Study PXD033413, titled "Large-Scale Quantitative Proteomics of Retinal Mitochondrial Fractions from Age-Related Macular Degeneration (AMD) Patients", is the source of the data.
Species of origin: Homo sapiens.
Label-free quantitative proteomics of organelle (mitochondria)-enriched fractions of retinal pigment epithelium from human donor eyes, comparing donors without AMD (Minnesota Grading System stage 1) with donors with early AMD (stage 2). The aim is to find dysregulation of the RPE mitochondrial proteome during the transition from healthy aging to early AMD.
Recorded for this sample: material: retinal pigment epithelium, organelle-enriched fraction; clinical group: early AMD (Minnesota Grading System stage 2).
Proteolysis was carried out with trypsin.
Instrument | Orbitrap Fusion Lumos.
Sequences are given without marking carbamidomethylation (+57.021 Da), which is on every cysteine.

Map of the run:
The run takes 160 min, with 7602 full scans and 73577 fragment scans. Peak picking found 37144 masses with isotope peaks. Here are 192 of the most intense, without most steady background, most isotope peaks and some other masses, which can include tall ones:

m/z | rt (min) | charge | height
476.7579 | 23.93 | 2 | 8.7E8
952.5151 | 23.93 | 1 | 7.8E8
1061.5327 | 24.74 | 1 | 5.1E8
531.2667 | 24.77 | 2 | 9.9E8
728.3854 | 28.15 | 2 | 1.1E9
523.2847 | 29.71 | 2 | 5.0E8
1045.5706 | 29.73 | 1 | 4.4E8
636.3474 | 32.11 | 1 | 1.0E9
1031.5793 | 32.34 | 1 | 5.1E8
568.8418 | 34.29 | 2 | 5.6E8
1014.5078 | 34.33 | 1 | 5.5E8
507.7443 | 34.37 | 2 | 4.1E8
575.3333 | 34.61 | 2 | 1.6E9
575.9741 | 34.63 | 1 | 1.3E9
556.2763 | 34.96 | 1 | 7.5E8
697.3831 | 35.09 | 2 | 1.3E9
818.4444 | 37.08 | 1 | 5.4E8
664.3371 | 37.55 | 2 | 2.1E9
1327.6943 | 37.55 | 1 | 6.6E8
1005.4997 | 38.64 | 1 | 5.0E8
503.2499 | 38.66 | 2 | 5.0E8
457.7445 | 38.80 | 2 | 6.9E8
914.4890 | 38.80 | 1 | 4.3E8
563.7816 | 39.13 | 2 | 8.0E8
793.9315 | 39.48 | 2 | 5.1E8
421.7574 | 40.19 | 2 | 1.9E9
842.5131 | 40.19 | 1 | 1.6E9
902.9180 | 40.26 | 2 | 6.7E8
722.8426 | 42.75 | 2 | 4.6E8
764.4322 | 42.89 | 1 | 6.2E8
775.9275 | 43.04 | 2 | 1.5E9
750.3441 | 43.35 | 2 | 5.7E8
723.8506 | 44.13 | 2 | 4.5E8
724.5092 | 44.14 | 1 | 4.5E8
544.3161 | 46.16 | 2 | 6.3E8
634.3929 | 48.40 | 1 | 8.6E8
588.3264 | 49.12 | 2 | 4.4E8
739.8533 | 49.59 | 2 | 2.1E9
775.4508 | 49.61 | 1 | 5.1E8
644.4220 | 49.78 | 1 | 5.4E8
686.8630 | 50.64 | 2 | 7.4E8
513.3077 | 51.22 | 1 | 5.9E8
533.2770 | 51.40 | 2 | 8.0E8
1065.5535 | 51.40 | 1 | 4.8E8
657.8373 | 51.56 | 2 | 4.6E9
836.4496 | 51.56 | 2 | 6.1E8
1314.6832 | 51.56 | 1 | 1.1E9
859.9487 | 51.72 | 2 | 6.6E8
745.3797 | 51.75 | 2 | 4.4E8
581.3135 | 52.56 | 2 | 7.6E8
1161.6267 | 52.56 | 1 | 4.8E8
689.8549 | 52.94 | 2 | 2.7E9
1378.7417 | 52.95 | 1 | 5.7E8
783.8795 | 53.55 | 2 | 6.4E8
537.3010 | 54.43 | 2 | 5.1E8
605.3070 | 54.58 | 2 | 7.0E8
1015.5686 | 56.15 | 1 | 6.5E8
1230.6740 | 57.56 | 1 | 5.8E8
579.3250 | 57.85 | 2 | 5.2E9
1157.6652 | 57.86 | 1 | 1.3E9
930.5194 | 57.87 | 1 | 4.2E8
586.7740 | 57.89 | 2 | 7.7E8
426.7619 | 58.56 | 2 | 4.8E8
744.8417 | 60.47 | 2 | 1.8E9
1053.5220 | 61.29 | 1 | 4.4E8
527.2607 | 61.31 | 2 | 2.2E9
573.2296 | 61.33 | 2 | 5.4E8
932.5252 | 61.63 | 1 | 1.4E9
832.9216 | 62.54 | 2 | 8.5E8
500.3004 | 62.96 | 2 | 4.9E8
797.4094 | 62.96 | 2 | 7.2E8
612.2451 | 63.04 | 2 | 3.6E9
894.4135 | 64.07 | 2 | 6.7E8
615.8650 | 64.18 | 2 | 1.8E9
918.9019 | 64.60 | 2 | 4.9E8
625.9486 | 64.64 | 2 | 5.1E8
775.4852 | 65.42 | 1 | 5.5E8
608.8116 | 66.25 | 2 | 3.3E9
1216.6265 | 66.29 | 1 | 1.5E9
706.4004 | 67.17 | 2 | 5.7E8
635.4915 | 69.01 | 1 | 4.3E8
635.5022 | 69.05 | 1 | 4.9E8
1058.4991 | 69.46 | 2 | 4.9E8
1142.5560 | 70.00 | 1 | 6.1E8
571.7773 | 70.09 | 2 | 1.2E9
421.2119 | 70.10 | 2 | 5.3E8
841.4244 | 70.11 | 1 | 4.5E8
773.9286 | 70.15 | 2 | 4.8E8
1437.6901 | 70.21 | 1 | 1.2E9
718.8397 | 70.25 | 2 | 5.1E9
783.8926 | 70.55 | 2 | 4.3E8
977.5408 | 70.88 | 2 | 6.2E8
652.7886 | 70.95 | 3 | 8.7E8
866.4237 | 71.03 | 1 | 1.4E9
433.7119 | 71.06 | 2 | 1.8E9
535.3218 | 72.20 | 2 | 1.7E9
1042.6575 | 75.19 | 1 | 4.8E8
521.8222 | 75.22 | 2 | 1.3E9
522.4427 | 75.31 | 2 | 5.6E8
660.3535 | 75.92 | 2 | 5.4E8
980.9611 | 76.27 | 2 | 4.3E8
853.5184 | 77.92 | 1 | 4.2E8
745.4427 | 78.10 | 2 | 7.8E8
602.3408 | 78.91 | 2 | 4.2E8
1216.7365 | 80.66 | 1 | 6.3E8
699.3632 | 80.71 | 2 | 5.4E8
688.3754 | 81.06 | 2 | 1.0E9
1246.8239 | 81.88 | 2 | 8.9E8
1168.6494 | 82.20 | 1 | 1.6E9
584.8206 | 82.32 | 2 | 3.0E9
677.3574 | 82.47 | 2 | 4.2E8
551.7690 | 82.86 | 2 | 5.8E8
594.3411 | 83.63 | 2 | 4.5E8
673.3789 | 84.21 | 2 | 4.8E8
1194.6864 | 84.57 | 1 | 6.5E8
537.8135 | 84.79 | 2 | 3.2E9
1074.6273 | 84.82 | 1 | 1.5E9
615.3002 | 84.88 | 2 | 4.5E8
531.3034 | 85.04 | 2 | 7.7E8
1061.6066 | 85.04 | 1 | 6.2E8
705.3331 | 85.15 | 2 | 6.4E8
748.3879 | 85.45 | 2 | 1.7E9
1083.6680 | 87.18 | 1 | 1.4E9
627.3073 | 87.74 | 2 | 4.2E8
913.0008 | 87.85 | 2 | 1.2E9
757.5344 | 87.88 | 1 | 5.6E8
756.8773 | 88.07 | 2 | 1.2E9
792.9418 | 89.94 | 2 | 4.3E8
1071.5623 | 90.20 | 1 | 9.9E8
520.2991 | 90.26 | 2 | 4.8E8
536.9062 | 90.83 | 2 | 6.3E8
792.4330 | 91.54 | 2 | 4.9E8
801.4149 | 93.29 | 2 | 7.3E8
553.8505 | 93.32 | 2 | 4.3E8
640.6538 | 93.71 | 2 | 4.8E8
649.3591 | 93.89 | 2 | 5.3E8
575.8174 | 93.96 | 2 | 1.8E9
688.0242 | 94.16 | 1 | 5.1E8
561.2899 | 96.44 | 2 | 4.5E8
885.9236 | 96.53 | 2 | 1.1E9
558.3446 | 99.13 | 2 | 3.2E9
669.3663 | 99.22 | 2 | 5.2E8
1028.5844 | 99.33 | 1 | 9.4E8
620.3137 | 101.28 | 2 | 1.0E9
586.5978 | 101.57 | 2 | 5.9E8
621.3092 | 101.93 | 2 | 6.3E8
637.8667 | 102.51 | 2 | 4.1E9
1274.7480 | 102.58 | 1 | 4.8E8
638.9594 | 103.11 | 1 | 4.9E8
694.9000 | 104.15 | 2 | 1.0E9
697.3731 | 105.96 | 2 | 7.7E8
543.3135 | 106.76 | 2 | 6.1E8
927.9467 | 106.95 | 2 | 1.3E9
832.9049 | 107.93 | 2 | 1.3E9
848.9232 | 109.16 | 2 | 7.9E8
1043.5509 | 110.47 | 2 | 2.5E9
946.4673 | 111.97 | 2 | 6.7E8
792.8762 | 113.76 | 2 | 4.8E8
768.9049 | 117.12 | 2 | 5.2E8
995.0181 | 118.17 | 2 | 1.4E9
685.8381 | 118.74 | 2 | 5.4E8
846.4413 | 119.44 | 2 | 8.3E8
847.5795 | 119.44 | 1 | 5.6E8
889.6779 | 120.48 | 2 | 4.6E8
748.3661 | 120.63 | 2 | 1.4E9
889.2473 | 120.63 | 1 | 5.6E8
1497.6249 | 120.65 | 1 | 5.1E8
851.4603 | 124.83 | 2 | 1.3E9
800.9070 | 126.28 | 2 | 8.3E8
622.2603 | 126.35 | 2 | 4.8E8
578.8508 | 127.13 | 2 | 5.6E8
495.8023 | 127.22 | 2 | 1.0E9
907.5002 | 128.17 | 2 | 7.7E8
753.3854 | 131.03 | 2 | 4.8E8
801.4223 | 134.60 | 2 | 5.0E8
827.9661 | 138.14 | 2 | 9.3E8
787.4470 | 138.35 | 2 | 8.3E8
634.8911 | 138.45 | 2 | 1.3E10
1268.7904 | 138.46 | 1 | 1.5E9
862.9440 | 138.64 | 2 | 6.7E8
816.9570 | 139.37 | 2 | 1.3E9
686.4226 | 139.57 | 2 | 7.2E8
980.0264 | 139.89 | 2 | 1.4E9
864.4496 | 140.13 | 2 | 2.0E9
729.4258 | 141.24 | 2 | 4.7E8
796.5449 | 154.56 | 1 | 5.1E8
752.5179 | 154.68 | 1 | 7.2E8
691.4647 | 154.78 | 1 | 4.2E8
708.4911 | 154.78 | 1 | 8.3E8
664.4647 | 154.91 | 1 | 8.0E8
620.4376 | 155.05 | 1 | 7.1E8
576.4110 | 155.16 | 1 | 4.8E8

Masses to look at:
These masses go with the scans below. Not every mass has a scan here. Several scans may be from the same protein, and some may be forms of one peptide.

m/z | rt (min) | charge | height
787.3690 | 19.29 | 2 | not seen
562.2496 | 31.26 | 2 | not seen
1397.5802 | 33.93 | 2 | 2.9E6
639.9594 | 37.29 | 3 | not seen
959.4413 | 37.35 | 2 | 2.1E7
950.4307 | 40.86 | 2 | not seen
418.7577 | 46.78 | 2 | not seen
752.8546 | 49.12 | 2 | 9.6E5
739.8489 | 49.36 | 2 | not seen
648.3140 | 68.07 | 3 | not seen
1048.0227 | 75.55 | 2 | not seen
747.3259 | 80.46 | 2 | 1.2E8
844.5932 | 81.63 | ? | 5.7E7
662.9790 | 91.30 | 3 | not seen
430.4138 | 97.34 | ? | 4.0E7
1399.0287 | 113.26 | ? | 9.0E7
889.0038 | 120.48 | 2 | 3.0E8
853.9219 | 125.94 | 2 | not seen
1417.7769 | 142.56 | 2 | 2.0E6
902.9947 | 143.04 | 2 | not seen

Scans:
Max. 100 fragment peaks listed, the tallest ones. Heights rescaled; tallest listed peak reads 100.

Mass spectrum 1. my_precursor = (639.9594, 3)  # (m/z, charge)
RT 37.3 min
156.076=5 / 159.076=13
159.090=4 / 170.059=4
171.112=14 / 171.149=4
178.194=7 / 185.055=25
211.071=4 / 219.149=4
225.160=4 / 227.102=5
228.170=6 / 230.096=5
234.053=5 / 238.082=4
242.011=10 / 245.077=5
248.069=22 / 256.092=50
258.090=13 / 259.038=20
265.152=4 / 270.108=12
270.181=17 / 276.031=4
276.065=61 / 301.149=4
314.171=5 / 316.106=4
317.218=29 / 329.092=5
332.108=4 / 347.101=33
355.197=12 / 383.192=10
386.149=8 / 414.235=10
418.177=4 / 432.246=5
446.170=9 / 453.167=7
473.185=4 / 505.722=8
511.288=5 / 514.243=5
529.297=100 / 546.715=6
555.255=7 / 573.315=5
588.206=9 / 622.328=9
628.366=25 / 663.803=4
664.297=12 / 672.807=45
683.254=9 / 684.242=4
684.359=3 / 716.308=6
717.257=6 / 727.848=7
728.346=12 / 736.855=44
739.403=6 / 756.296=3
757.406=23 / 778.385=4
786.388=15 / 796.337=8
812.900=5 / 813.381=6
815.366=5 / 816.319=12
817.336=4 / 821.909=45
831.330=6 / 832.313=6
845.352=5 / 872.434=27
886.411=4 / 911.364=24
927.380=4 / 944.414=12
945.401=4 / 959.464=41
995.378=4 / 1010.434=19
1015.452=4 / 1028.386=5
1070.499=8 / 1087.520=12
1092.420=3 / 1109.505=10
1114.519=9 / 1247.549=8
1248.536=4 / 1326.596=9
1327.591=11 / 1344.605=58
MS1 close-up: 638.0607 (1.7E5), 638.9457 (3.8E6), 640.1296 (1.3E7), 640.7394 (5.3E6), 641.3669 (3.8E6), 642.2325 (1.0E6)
Plausible peptides: {"DCAVKPCQSDEVPDGIK": "99%"}
Protein: ERO1-like protein alpha (ERO1A, Q96HE7)
What each peak is: 317.218 y3, 432.246 y4, 529.297 y5, 265.152 y5^2+, 628.366 y6, 757.406 y7, 872.434 y8, 959.464 y9, 1087.520 y10, 1247.549 y11, 1344.605 y12, 672.807 y12^2+, 736.855 y13^2+, 786.388 y14^2+, 821.909 y15^2+, 276.065 b2, 347.101 b3, 446.170 b4, 414.235 y4-H2O, 511.288 y5-H2O, 739.403 y7-H2O, 1070.499 y10-NH3, 1326.596 y12-H2O, 1327.591 y12-NH3, 663.803 y12-H2O^2+, 664.297 y12-NH3^2+, 727.848 y13-H2O^2+, 728.346 y13-NH3^2+, 812.900 y15-H2O^2+, 329.092 b3-H2O, 248.069 a2, 418.177 a4, 228.170 int(VK), 230.096 int(PC-CO), 245.077 int(DE), 258.090 int(PC), 270.108 int(PDG), 332.108 int(SDE), 383.192 int(PDGI), 386.149 int(PCQ), 514.243 int(KPCQ), 588.206 int(PCQSD)
Probably co-isolated: AVVVDITEHCH (2+), giving 156.076 y1, 171.112 b2, 270.181 b3, 316.106 y2, 453.167 y3, 683.254 y5, 796.337 y6, 911.364 y7, 1010.434 y8, 1109.505 y9

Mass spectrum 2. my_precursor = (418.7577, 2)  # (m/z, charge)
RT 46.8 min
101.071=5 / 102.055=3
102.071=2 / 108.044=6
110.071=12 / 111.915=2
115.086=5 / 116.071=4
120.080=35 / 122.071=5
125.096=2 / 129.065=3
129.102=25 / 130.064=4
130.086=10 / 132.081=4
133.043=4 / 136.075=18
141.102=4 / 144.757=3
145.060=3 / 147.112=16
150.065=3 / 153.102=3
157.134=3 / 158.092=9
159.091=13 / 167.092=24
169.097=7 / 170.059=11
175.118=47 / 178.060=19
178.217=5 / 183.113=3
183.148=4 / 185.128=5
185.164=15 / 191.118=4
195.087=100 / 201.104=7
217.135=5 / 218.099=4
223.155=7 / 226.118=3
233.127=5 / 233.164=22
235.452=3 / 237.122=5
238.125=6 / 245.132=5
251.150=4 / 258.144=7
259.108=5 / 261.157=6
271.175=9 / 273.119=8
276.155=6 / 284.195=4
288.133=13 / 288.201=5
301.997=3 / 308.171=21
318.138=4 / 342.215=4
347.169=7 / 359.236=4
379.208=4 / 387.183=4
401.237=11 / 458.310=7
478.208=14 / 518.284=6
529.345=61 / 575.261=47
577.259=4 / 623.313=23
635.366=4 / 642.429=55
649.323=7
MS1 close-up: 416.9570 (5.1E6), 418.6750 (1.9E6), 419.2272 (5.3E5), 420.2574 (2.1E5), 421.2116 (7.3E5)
Plausible peptides: {"GHIAVALR": "99%"}
Protein: Phosphatidylinositol 4-kinase alpha (PI4KA, P42356)
What each peak is: 175.118 y1, 288.201 y2, 359.236 y3, 458.310 y4, 529.345 y5, 642.429 y6, 195.087 b2, 308.171 b3, 379.208 b4, 158.092 y1-NH3, 271.175 y2-NH3, 342.215 y3-NH3, 167.092 a2, 157.134 int(IA-CO), 185.128 int(IA), 223.155 int(HI-CO), 251.150 int(HI), 284.195 int(IAV), 110.071 imm H

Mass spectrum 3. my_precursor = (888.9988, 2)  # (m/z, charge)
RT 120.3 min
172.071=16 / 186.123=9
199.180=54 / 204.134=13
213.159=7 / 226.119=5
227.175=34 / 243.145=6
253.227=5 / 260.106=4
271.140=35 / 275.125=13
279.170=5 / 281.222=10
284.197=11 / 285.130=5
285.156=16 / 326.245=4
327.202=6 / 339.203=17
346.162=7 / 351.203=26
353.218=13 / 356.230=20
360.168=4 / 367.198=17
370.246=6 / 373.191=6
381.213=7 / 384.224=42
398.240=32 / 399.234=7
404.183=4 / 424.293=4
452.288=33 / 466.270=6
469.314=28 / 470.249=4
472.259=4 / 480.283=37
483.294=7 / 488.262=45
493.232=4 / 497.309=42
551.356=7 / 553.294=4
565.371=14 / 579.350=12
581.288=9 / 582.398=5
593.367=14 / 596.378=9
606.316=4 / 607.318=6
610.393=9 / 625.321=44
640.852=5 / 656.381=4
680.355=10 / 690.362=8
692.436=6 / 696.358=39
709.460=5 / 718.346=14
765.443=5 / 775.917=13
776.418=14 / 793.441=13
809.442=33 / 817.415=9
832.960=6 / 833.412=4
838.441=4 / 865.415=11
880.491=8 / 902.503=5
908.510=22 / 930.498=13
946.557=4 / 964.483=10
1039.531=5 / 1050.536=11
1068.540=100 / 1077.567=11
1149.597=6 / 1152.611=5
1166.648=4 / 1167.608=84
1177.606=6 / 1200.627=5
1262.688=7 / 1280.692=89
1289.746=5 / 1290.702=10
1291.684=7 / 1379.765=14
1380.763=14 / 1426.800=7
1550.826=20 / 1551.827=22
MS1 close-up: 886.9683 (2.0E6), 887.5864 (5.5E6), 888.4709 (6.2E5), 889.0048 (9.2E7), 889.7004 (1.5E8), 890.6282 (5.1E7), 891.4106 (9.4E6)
Plausible peptides: {"LLGNVLVCVLAHHFGK": "99%"}
Protein: Hemoglobin subunit beta (HBB, P68871) (or a close relative)
What each peak is: 204.134 y2, 351.203 y3, 488.262 y4, 625.321 y5, 696.358 y6, 809.442 y7, 908.510 y8, 1068.540 y9, 1167.608 y10, 1280.692 y11, 640.852 y11^2+, 1379.765 y12, 1550.826 y14, 775.917 y14^2+, 227.175 b2, 284.197 b3, 398.240 b4, 497.309 b5, 610.393 b6, 709.460 b7, 1289.746 b12, 1426.800 b13, 186.123 y2-H2O, 470.249 y4-H2O, 381.213 b4-NH3, 480.283 b5-NH3, 593.367 b6-NH3, 692.436 b7-NH3, 199.180 a2, 370.246 a4, 469.314 a5, 582.398 a6, 880.491 precursor-NH3^2+, 172.071 int(GN), 213.159 int(VL), 260.106 int(VC), 271.140 int(GNV), 275.125 int(HH), 285.156 int(LGN), 327.202 int(NVL), 346.162 int(AHH), 373.191 int(LVC), 384.224 int(LGNV), 472.259 int(VLVC), 493.232 int(AHHF), 776.418 y14^2+ isotope, 1380.763 y12 isotope, 1551.827 y14 isotope

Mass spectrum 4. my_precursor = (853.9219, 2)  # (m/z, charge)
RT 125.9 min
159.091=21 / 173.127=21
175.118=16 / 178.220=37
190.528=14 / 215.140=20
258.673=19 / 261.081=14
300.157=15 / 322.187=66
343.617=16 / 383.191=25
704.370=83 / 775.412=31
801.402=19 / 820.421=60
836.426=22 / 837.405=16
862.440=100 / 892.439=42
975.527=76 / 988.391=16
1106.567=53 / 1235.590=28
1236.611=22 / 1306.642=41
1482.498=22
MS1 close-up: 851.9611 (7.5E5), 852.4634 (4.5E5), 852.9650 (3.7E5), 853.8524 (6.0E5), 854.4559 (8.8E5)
Plausible peptides: {"ADLTAEMISAPLGDFR": "99%"}
Protein: Cdc42 effector protein 4 (CDC42EP4, Q9H3Q1)
What each peak is: 175.118 y1, 322.187 y2, 704.370 y6, 775.412 y7, 862.440 y8, 975.527 y9, 1106.567 y10, 1235.590 y11, 1306.642 y12, 300.157 b3, 383.191 b4-H2O, 215.140 int(LT)

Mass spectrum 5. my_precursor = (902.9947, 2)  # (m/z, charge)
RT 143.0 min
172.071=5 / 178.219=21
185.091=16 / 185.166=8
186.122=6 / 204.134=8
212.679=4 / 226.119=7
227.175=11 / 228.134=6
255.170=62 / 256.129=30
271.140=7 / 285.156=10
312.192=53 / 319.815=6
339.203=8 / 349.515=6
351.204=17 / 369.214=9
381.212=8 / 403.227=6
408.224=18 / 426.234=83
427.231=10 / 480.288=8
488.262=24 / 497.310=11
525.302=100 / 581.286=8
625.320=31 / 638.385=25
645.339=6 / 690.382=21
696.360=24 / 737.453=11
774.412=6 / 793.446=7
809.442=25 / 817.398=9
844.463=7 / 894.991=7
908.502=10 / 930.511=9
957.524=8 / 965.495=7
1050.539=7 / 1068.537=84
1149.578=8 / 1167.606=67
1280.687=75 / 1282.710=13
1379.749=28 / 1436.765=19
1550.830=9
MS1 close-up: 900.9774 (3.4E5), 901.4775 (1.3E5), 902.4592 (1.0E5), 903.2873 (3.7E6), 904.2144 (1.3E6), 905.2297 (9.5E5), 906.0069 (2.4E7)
Against scan 3, this peptide measures about 27.99 Da heavier. The peaks in common include that scan's y6, y7, y8, y9, y10, y11, y12 and y14. Shifted by that mass: scan 3's b2 to 255.170, b3 to 312.192, b4 to 426.234, b5 to 525.302, b6 to 638.385.
Plausible peptides: {"(fo)-LLGNVLVCVLAHHFGK": "90%"}
Protein: Hemoglobin subunit beta (HBB, P68871) (or a close relative)
What each peak is: 204.134 y2, 351.204 y3, 488.262 y4, 625.320 y5, 696.360 y6, 809.442 y7, 908.502 y8, 1068.537 y9, 1167.606 y10, 1280.687 y11, 1379.749 y12, 690.382 y12^2+, 1550.830 y14, 255.170 b2, 312.192 b3, 426.234 b4, 525.302 b5, 638.385 b6, 737.453 b7, 186.122 y2-H2O, 408.224 b4-H2O, 227.175 a2, 497.310 a5, 172.071 int(GN), 271.140 int(GNV), 285.156 int(LGN)

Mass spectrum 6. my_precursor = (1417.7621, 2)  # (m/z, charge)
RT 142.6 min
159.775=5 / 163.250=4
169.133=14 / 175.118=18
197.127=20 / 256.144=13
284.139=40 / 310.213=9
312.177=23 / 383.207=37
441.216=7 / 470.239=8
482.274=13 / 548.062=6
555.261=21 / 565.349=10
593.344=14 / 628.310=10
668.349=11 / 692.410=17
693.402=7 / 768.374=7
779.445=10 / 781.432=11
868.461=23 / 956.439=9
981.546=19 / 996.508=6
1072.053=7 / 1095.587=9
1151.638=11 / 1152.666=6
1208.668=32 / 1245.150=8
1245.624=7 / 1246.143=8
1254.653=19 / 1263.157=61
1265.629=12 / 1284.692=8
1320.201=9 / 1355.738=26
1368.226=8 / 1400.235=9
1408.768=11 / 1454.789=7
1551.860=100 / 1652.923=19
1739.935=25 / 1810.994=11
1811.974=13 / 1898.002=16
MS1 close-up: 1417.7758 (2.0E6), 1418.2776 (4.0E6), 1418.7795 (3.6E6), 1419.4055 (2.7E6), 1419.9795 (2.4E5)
Plausible peptides: {"VPIPWVSGTSASTPVFGGILSLINEHR": "99%"}
Protein: Tripeptidyl-peptidase 1 (TPP1, O14773)
What each peak is: 175.118 y1, 312.177 y2, 441.216 y3, 555.261 y4, 668.349 y5, 781.432 y6, 868.461 y7, 981.546 y8, 1151.638 y10, 1208.668 y11, 1355.738 y12, 1454.789 y13, 1551.860 y14, 1652.923 y15, 1739.935 y16, 1810.994 y17, 1898.002 y18, 1072.053 y21^2+, 1263.157 y24^2+, 1368.226 y26^2+, 197.127 b2, 310.213 b3, 593.344 b5, 692.410 b6, 779.445 b7, 1095.587 b11, 1254.653 y24-NH3^2+, 169.133 a2, 565.349 a5, 1408.768 precursor-H2O^2+, 256.144 int(PW-CO), 284.139 int(PW), 383.207 int(PWV), 470.239 int(PWVS), 628.310 int(PWVSGT)

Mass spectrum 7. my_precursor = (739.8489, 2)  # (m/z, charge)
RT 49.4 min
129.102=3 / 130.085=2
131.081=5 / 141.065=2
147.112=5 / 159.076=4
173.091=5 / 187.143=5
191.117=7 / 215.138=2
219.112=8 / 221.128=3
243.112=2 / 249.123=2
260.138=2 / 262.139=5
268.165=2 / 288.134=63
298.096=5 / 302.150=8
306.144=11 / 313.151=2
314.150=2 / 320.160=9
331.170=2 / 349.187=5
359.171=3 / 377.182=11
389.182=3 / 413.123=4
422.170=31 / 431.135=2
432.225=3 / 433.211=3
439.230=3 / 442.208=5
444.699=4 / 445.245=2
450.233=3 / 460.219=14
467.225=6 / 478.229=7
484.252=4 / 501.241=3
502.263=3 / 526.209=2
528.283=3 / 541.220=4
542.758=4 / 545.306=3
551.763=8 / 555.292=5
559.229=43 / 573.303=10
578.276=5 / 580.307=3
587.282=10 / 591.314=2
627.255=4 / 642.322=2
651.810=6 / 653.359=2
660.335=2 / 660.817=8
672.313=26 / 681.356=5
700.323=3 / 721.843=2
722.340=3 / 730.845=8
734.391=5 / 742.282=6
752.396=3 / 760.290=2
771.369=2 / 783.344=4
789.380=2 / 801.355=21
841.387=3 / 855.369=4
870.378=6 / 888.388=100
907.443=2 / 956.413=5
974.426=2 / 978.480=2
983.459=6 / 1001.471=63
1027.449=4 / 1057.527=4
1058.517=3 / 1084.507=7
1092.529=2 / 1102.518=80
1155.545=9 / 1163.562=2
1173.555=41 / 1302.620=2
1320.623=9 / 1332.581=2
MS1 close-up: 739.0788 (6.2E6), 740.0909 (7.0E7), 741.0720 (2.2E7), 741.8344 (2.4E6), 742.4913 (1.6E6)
Plausible peptides: {"GTFATLSELHCDK": "99%"}
Protein: Hemoglobin subunit beta (HBB, P68871) (or a close relative)
What each peak is: 147.112 y1, 262.139 y2, 422.170 y3, 559.229 y4, 672.313 y5, 801.355 y6, 888.388 y7, 444.699 y7^2+, 1001.471 y8, 501.241 y8^2+, 1102.518 y9, 551.763 y9^2+, 1173.555 y10, 587.282 y10^2+, 1320.623 y11, 660.817 y11^2+, 159.076 b2, 306.144 b3, 377.182 b4, 478.229 b5, 591.314 b6, 1057.527 b10, 1332.581 b12, 129.102 y1-H2O, 130.085 y1-NH3, 541.220 y4-H2O, 783.344 y6-H2O, 870.378 y7-H2O, 983.459 y8-H2O, 1084.507 y9-H2O, 542.758 y9-H2O^2+, 1155.545 y10-H2O, 578.276 y10-H2O^2+, 1302.620 y11-H2O, 651.810 y11-H2O^2+, 141.065 b2-H2O, 288.134 b3-H2O, 359.171 b4-H2O, 460.219 b5-H2O, 573.303 b6-H2O, 660.335 b7-H2O, 789.380 b8-H2O, 131.081 a2, 349.187 a4, 450.233 a5, 730.845 precursor-H2O^2+, 173.091 int(AT), 187.143 int(TL-CO), 191.117 int(FA-CO), 215.138 int(TL), 219.112 int(FA), 221.128 int(TF-CO), 249.123 int(TF), 298.096 int(HC), 302.150 int(TFA-H2O), 320.160 int(TFA), 413.123 int(HCD), 467.225 int(SELH), 526.209 int(LHCD)

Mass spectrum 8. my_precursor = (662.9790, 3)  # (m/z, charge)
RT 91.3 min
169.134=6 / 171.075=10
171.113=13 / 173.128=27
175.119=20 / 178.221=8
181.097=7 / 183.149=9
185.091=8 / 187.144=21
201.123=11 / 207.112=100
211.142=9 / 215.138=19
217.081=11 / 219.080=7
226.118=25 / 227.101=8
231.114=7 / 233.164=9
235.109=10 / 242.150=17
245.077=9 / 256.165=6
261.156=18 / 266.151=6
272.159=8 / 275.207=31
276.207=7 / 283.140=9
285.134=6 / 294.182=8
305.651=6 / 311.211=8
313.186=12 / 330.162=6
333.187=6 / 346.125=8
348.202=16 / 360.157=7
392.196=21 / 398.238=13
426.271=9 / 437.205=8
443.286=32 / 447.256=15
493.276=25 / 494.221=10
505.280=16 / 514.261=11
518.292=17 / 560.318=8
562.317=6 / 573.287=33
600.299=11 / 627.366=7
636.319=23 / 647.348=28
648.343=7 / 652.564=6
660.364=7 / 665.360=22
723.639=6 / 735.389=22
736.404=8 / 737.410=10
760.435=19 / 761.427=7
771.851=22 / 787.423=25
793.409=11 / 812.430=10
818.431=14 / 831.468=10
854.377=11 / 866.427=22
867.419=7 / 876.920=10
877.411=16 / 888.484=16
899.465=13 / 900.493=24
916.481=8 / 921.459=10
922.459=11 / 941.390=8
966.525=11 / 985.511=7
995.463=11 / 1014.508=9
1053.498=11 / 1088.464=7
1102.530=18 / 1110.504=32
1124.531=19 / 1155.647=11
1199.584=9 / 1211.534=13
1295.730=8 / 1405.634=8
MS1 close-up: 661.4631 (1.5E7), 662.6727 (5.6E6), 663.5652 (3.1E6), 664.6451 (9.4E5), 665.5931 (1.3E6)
Plausible peptides: {"SFPLHFDEN(deam)SFFAGDKK": "98%"}
Protein: ERO1-like protein alpha (ERO1A, Q96HE7)
What each peak is: 275.207 y2, 447.256 y4, 518.292 y5, 665.360 y6, 333.187 y6^2+, 812.430 y7, 899.465 y8, 1014.508 y9, 1405.634 y12, 771.851 y13^2+, 876.920 y15^2+, 235.109 b2, 1088.464 b9, 647.348 y6-H2O, 648.343 y6-NH3, 207.112 a2, 348.202 int(PLH)

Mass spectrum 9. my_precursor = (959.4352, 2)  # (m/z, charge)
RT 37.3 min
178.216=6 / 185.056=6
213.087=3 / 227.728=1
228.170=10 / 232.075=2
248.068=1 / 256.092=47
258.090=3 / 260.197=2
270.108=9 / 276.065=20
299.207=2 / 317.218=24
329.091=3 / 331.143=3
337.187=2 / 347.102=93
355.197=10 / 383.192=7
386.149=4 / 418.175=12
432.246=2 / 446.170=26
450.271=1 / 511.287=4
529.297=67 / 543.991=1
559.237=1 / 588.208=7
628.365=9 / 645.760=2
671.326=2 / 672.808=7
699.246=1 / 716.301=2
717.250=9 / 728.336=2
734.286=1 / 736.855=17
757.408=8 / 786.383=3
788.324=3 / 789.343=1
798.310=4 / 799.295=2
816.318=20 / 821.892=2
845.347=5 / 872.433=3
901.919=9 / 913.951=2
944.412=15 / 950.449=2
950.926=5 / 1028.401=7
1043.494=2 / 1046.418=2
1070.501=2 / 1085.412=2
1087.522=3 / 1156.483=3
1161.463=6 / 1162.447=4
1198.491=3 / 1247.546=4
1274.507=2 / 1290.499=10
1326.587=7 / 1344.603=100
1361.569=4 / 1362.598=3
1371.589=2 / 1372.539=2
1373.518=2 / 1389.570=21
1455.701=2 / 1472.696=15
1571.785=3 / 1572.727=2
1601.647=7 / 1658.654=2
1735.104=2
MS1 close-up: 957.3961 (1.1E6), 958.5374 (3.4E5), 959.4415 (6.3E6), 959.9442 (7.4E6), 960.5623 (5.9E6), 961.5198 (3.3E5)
The same neutral mass as scan 1, at another charge and at about the same time. The peaks in common include scan 1's y7, y8, y10, y11, y12, y12^2+, y13^2+ and y14^2+.
Plausible peptides: {"DCAVKPCQSDEVPDGIK": "99%"}
Protein: ERO1-like protein alpha (ERO1A, Q96HE7)
What each peak is: 260.197 y2, 317.218 y3, 432.246 y4, 529.297 y5, 628.365 y6, 757.408 y7, 872.433 y8, 1087.522 y10, 1247.546 y11, 1344.603 y12, 672.808 y12^2+, 1472.696 y13, 736.855 y13^2+, 1571.785 y14, 786.383 y14^2+, 901.919 y16^2+, 276.065 b2, 347.102 b3, 446.170 b4, 671.326 b6, 1161.463 b10, 1290.499 b11, 645.760 b11^2+, 1389.570 b12, 1601.647 b14, 1658.654 b15, 299.207 y3-H2O, 511.287 y5-H2O, 1070.501 y10-NH3, 1326.587 y12-H2O, 1455.701 y13-NH3, 728.336 y13-NH3^2+, 329.091 b3-H2O, 1371.589 b12-H2O, 1372.539 b12-NH3, 248.068 a2, 418.175 a4, 950.926 precursor-NH3^2+, 213.087 int(PD), 228.170 int(VK), 232.075 int(CA), 258.090 int(PC), 270.108 int(PDG), 331.143 int(CAV), 383.192 int(PDGI), 386.149 int(PCQ), 588.208 int(PCQSD), 717.250 int(PCQSDE)

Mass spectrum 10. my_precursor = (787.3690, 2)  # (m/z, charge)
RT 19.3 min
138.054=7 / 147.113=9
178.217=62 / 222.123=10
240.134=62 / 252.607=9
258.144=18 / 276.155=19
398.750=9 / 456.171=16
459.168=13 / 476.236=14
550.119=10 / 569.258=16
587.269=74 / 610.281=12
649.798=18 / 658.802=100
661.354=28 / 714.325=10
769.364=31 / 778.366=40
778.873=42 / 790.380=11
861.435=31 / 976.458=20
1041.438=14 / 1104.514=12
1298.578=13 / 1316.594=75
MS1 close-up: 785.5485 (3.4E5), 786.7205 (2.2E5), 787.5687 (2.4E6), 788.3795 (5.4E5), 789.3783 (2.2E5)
Plausible peptides: {"EKPDQDAEGKAEEK": "99%"}
Protein: Brain acid soluble protein 1 (BASP1, P80723)
What each peak is: 147.113 y1, 276.155 y2, 476.236 y4, 661.354 y6, 861.435 y8, 976.458 y9, 1104.514 y10, 610.281 y11^2+, 1316.594 y12, 658.802 y12^2+, 258.144 b2, 1298.578 b12, 649.798 b12^2+, 714.325 b13^2+, 240.134 b2-H2O, 778.366 precursor-H2O^2+, 456.171 int(PDQD), 778.873 precursor-H2O^2+ isotope

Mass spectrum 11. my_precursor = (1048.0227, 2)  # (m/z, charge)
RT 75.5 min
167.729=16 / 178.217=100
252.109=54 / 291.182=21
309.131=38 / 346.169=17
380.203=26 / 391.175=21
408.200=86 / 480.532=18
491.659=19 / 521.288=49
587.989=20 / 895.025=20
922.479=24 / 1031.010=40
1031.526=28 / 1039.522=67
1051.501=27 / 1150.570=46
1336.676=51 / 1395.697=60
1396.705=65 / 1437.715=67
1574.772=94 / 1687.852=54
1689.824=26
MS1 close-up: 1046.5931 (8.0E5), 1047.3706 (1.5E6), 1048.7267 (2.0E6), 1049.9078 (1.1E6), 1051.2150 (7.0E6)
Plausible peptides: {"NHGVLHTSVVLLTEMCER": "90%"}
Protein: AP-1 complex subunit gamma-1 (AP1G1, O43747)
What each peak is: 1051.501 y8, 1150.570 y9, 1336.676 y11, 1437.715 y12, 1574.772 y13, 1687.852 y14, 922.479 y16^2+, 252.109 b2, 309.131 b3, 408.200 b4, 521.288 b5, 391.175 b4-NH3, 380.203 a4, 1039.522 precursor-NH3^2+

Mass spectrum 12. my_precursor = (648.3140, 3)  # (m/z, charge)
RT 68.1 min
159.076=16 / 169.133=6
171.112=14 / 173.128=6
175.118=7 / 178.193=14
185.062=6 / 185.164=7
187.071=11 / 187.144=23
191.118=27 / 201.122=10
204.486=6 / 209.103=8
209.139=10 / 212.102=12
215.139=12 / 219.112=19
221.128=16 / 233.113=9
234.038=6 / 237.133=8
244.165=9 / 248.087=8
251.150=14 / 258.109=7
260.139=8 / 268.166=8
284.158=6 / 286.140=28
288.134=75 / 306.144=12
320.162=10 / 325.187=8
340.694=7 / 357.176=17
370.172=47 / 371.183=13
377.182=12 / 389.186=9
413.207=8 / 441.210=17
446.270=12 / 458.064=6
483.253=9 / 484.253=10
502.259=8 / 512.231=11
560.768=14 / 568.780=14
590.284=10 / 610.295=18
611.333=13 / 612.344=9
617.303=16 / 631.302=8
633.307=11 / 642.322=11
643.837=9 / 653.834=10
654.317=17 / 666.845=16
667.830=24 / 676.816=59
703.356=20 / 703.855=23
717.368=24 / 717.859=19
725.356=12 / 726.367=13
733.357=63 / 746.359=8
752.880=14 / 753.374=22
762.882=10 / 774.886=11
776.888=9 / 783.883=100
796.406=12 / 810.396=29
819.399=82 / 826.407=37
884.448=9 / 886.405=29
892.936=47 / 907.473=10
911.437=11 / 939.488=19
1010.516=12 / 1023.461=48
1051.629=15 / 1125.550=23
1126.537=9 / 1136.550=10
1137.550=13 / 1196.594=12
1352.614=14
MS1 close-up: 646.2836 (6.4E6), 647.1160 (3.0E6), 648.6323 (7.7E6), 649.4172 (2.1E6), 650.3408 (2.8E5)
Compared with scan 7, the neutral mass is about 464.24 Da heavier. Shared peaks include scan 7's b2, b3 and b4. Moved by the same mass: that scan's y2 to 726.367 (y6 here), y3 to 886.405 (y7 here), y4 to 1023.461 (y8 here), y5 to 1136.550 (y9 here), y7 to 1352.614 (y11 here).
Plausible peptides: {"GTFATLSELHCDKLHVD": "99%"}
Protein: Hemoglobin subunit beta (HBB, P68871) (or a close relative)
What each peak is: 233.113 y2, 370.172 y3, 483.253 y4, 726.367 y6, 886.405 y7, 1023.461 y8, 512.231 y8^2+, 1136.550 y9, 568.780 y9^2+, 633.307 y10^2+, 1352.614 y11, 676.816 y11^2+, 733.357 y12^2+, 783.883 y13^2+, 819.399 y14^2+, 892.936 y15^2+, 159.076 b2, 306.144 b3, 377.182 b4, 774.886 y13-H2O^2+, 810.396 y14-H2O^2+, 288.134 b3-H2O, 173.128 int(LS-CO), 187.144 int(TL-CO), 191.118 int(FA-CO), 201.122 int(LS), 209.139 int(HV-CO), 215.139 int(TL), 219.112 int(FA), 237.133 int(HV), 251.150 int(LH), 320.162 int(TFA), 1137.550 y9 isotope

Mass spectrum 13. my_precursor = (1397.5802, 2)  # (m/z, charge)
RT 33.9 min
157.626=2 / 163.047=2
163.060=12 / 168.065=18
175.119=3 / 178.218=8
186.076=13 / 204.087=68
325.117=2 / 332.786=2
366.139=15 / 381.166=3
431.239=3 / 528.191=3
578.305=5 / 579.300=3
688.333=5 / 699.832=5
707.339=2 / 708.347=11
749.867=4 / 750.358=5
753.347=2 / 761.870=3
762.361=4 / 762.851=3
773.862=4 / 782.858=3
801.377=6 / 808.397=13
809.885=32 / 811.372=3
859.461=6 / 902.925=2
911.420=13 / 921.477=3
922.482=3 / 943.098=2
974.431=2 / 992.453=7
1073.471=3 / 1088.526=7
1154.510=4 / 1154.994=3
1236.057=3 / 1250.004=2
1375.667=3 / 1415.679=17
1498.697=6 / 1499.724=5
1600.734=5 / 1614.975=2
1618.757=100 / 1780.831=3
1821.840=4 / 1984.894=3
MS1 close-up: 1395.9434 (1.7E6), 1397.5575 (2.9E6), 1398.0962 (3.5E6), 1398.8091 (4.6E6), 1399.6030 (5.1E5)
Plausible peptides: {"WGHN(HexNAc2Hex6)ITEFQQR": "90%"}
Protein: ERO1-like protein alpha (ERO1A, Q96HE7)
What each peak is: 175.119 y1, 431.239 y3, 578.305 y4, 707.339 y5, 808.397 y6, 921.477 y7, 381.166 b3, 168.065 ox HexNAc-2H2O, 186.076 ox HexNAc-H2O, 204.087 ox HexNAc, 366.139 ox HexHexNAc, 528.191 ox Hex2HexNAc, 708.347 Y0^2+, 809.885 Y1^2+, 911.420 Y2^2+, 992.453 Y3^2+, 1073.471 Y4^2+, 1154.510 Y5^2+, 1415.679 Y0, 1618.757 Y1, 1821.840 Y2, 922.482 y7 isotope

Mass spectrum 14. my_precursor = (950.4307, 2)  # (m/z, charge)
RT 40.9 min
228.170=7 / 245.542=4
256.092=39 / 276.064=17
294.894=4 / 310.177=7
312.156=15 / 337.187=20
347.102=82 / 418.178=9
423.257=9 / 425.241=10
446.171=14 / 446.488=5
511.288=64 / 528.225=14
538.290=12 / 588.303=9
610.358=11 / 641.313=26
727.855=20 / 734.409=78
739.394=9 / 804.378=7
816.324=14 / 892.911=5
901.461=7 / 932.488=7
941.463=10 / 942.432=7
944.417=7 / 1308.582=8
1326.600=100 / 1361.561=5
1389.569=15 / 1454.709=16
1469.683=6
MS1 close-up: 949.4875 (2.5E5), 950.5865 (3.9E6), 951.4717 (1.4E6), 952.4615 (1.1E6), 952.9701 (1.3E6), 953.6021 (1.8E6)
Against scan 9, the neutral mass is about 18.01 Da lighter. The peaks in common include scan 9's b2, b3, b4 and b12. Moved by the same mass: scan 9's y5 to 511.288, y6 to 610.358, y7 to 739.394, y12 to 1326.600, y13 to 1454.709.
Plausible peptides: {"DCAVKPCQSDEVPD(-h2o)GIK": "85%"}
Protein: ERO1-like protein alpha (ERO1A, Q96HE7)
What each peak is: 511.288 y5, 610.358 y6, 739.394 y7, 941.463 y9, 1326.600 y12, 1454.709 y13, 727.855 y13^2+, 892.911 y16^2+, 276.064 b2, 347.102 b3, 446.171 b4, 1389.569 b12, 1308.582 y12-H2O, 804.378 y15-NH3^2+, 418.178 a4, 228.170 int(VK)

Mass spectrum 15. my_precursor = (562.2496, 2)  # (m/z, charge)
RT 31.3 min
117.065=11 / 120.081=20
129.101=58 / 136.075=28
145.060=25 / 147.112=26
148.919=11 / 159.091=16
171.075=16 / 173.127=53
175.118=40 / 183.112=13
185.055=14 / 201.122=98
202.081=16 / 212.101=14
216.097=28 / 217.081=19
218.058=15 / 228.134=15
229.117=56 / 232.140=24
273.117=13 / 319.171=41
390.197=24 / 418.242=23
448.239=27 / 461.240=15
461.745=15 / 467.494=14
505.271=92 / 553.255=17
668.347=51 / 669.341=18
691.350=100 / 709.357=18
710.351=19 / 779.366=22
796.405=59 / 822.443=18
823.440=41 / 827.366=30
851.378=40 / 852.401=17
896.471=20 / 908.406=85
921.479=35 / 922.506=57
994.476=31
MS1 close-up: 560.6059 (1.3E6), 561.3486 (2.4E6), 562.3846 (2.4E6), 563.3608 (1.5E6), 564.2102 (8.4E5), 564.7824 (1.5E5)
Plausible peptides: {"SGAGCWSVSGR": "99%"}
Protein: Tripeptidyl-peptidase 1 (TPP1, O14773)
What each peak is: 175.118 y1, 232.140 y2, 319.171 y3, 418.242 y4, 505.271 y5, 691.350 y6, 851.378 y7, 908.406 y8, 145.060 b2, 216.097 b3, 273.117 b4, 117.065 a2, 159.091 imm W

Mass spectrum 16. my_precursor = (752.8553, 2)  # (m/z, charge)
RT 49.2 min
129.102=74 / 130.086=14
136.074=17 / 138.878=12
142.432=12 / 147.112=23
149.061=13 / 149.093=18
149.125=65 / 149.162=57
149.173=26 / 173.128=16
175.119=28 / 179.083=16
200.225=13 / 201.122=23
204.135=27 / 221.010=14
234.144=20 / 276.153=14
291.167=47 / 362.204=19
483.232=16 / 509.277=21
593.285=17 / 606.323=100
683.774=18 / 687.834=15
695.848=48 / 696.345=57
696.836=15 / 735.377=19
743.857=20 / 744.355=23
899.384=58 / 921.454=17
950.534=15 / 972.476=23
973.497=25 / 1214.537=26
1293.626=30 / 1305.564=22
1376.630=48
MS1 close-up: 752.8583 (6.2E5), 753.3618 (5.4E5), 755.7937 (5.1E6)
Plausible peptides: {"KAAD(-h2o)DTWEPFASGK": "35%", "KAADD(-h2o)TWEPFASGK": "35%", "KAADDT(-h2o)WEPFASGK": "15%"}
Positional isomers that this scan does not fully resolve.
Protein: Transthyretin (TTR, P02766)
What each peak is for the leading candidate: 147.112 y1, 204.135 y2, 291.167 y3, 362.204 y4, 509.277 y5, 606.323 y6, 735.377 y7, 921.454 y8, 1305.564 y12, 1376.630 y13, 899.384 b8, 1214.537 b11, 129.102 y1-H2O, 130.086 y1-NH3, 743.857 precursor-H2O^2+, 744.355 precursor-NH3^2+

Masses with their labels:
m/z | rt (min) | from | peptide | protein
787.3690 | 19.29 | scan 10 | EKPDQDAEGKAEEK | BASP1
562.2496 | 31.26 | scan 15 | SGAGCWSVSGR | TPP1
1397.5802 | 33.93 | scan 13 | WGHN(HexNAc2Hex6)ITEFQQR | ERO1A
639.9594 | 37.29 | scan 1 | DCAVKPCQSDEVPDGIK | ERO1A
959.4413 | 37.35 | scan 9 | DCAVKPCQSDEVPDGIK | ERO1A
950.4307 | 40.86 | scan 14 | DCAVKPCQSDEVPD(-h2o)GIK | ERO1A
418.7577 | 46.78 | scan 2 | GHIAVALR | PI4KA
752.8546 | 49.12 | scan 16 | KAAD(-h2o)DTWEPFASGK (site uncertain) | TTR
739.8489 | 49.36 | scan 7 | GTFATLSELHCDK | HBB (or a close relative)
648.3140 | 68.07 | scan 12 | GTFATLSELHCDKLHVD | HBB (or a close relative)
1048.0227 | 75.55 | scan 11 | NHGVLHTSVVLLTEMCER | AP1G1
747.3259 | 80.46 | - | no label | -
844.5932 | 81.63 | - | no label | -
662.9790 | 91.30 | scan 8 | SFPLHFDEN(deam)SFFAGDKK | ERO1A
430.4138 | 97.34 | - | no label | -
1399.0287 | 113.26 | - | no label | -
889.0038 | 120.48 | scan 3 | LLGNVLVCVLAHHFGK | HBB (or a close relative)
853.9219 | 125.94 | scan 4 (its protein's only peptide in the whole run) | ADLTAEMISAPLGDFR | CDC42EP4 (rests on one peptide)
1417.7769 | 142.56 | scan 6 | VPIPWVSGTSASTPVFGGILSLINEHR | TPP1
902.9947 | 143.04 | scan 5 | (fo)-LLGNVLVCVLAHHFGK | HBB (or a close relative)

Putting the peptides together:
- Scans 1, 8, 9, 13 and 14: 3 peptides of ERO1-like protein alpha (ERO1A, Q96HE7). These scans cover residues 98-114, 277-287 and 353-369 of its 468 residues.
- Scans 3, 5, 7 and 12: 3 peptides of Hemoglobin subunit beta (HBB, P68871). These scans cover residues 84-100 and 106-121 of its 147 residues.
- Scans 6 and 15: 2 peptides of Tripeptidyl-peptidase 1 (TPP1, O14773). These scans cover residues 361-371 and 466-492 of its 563 residues.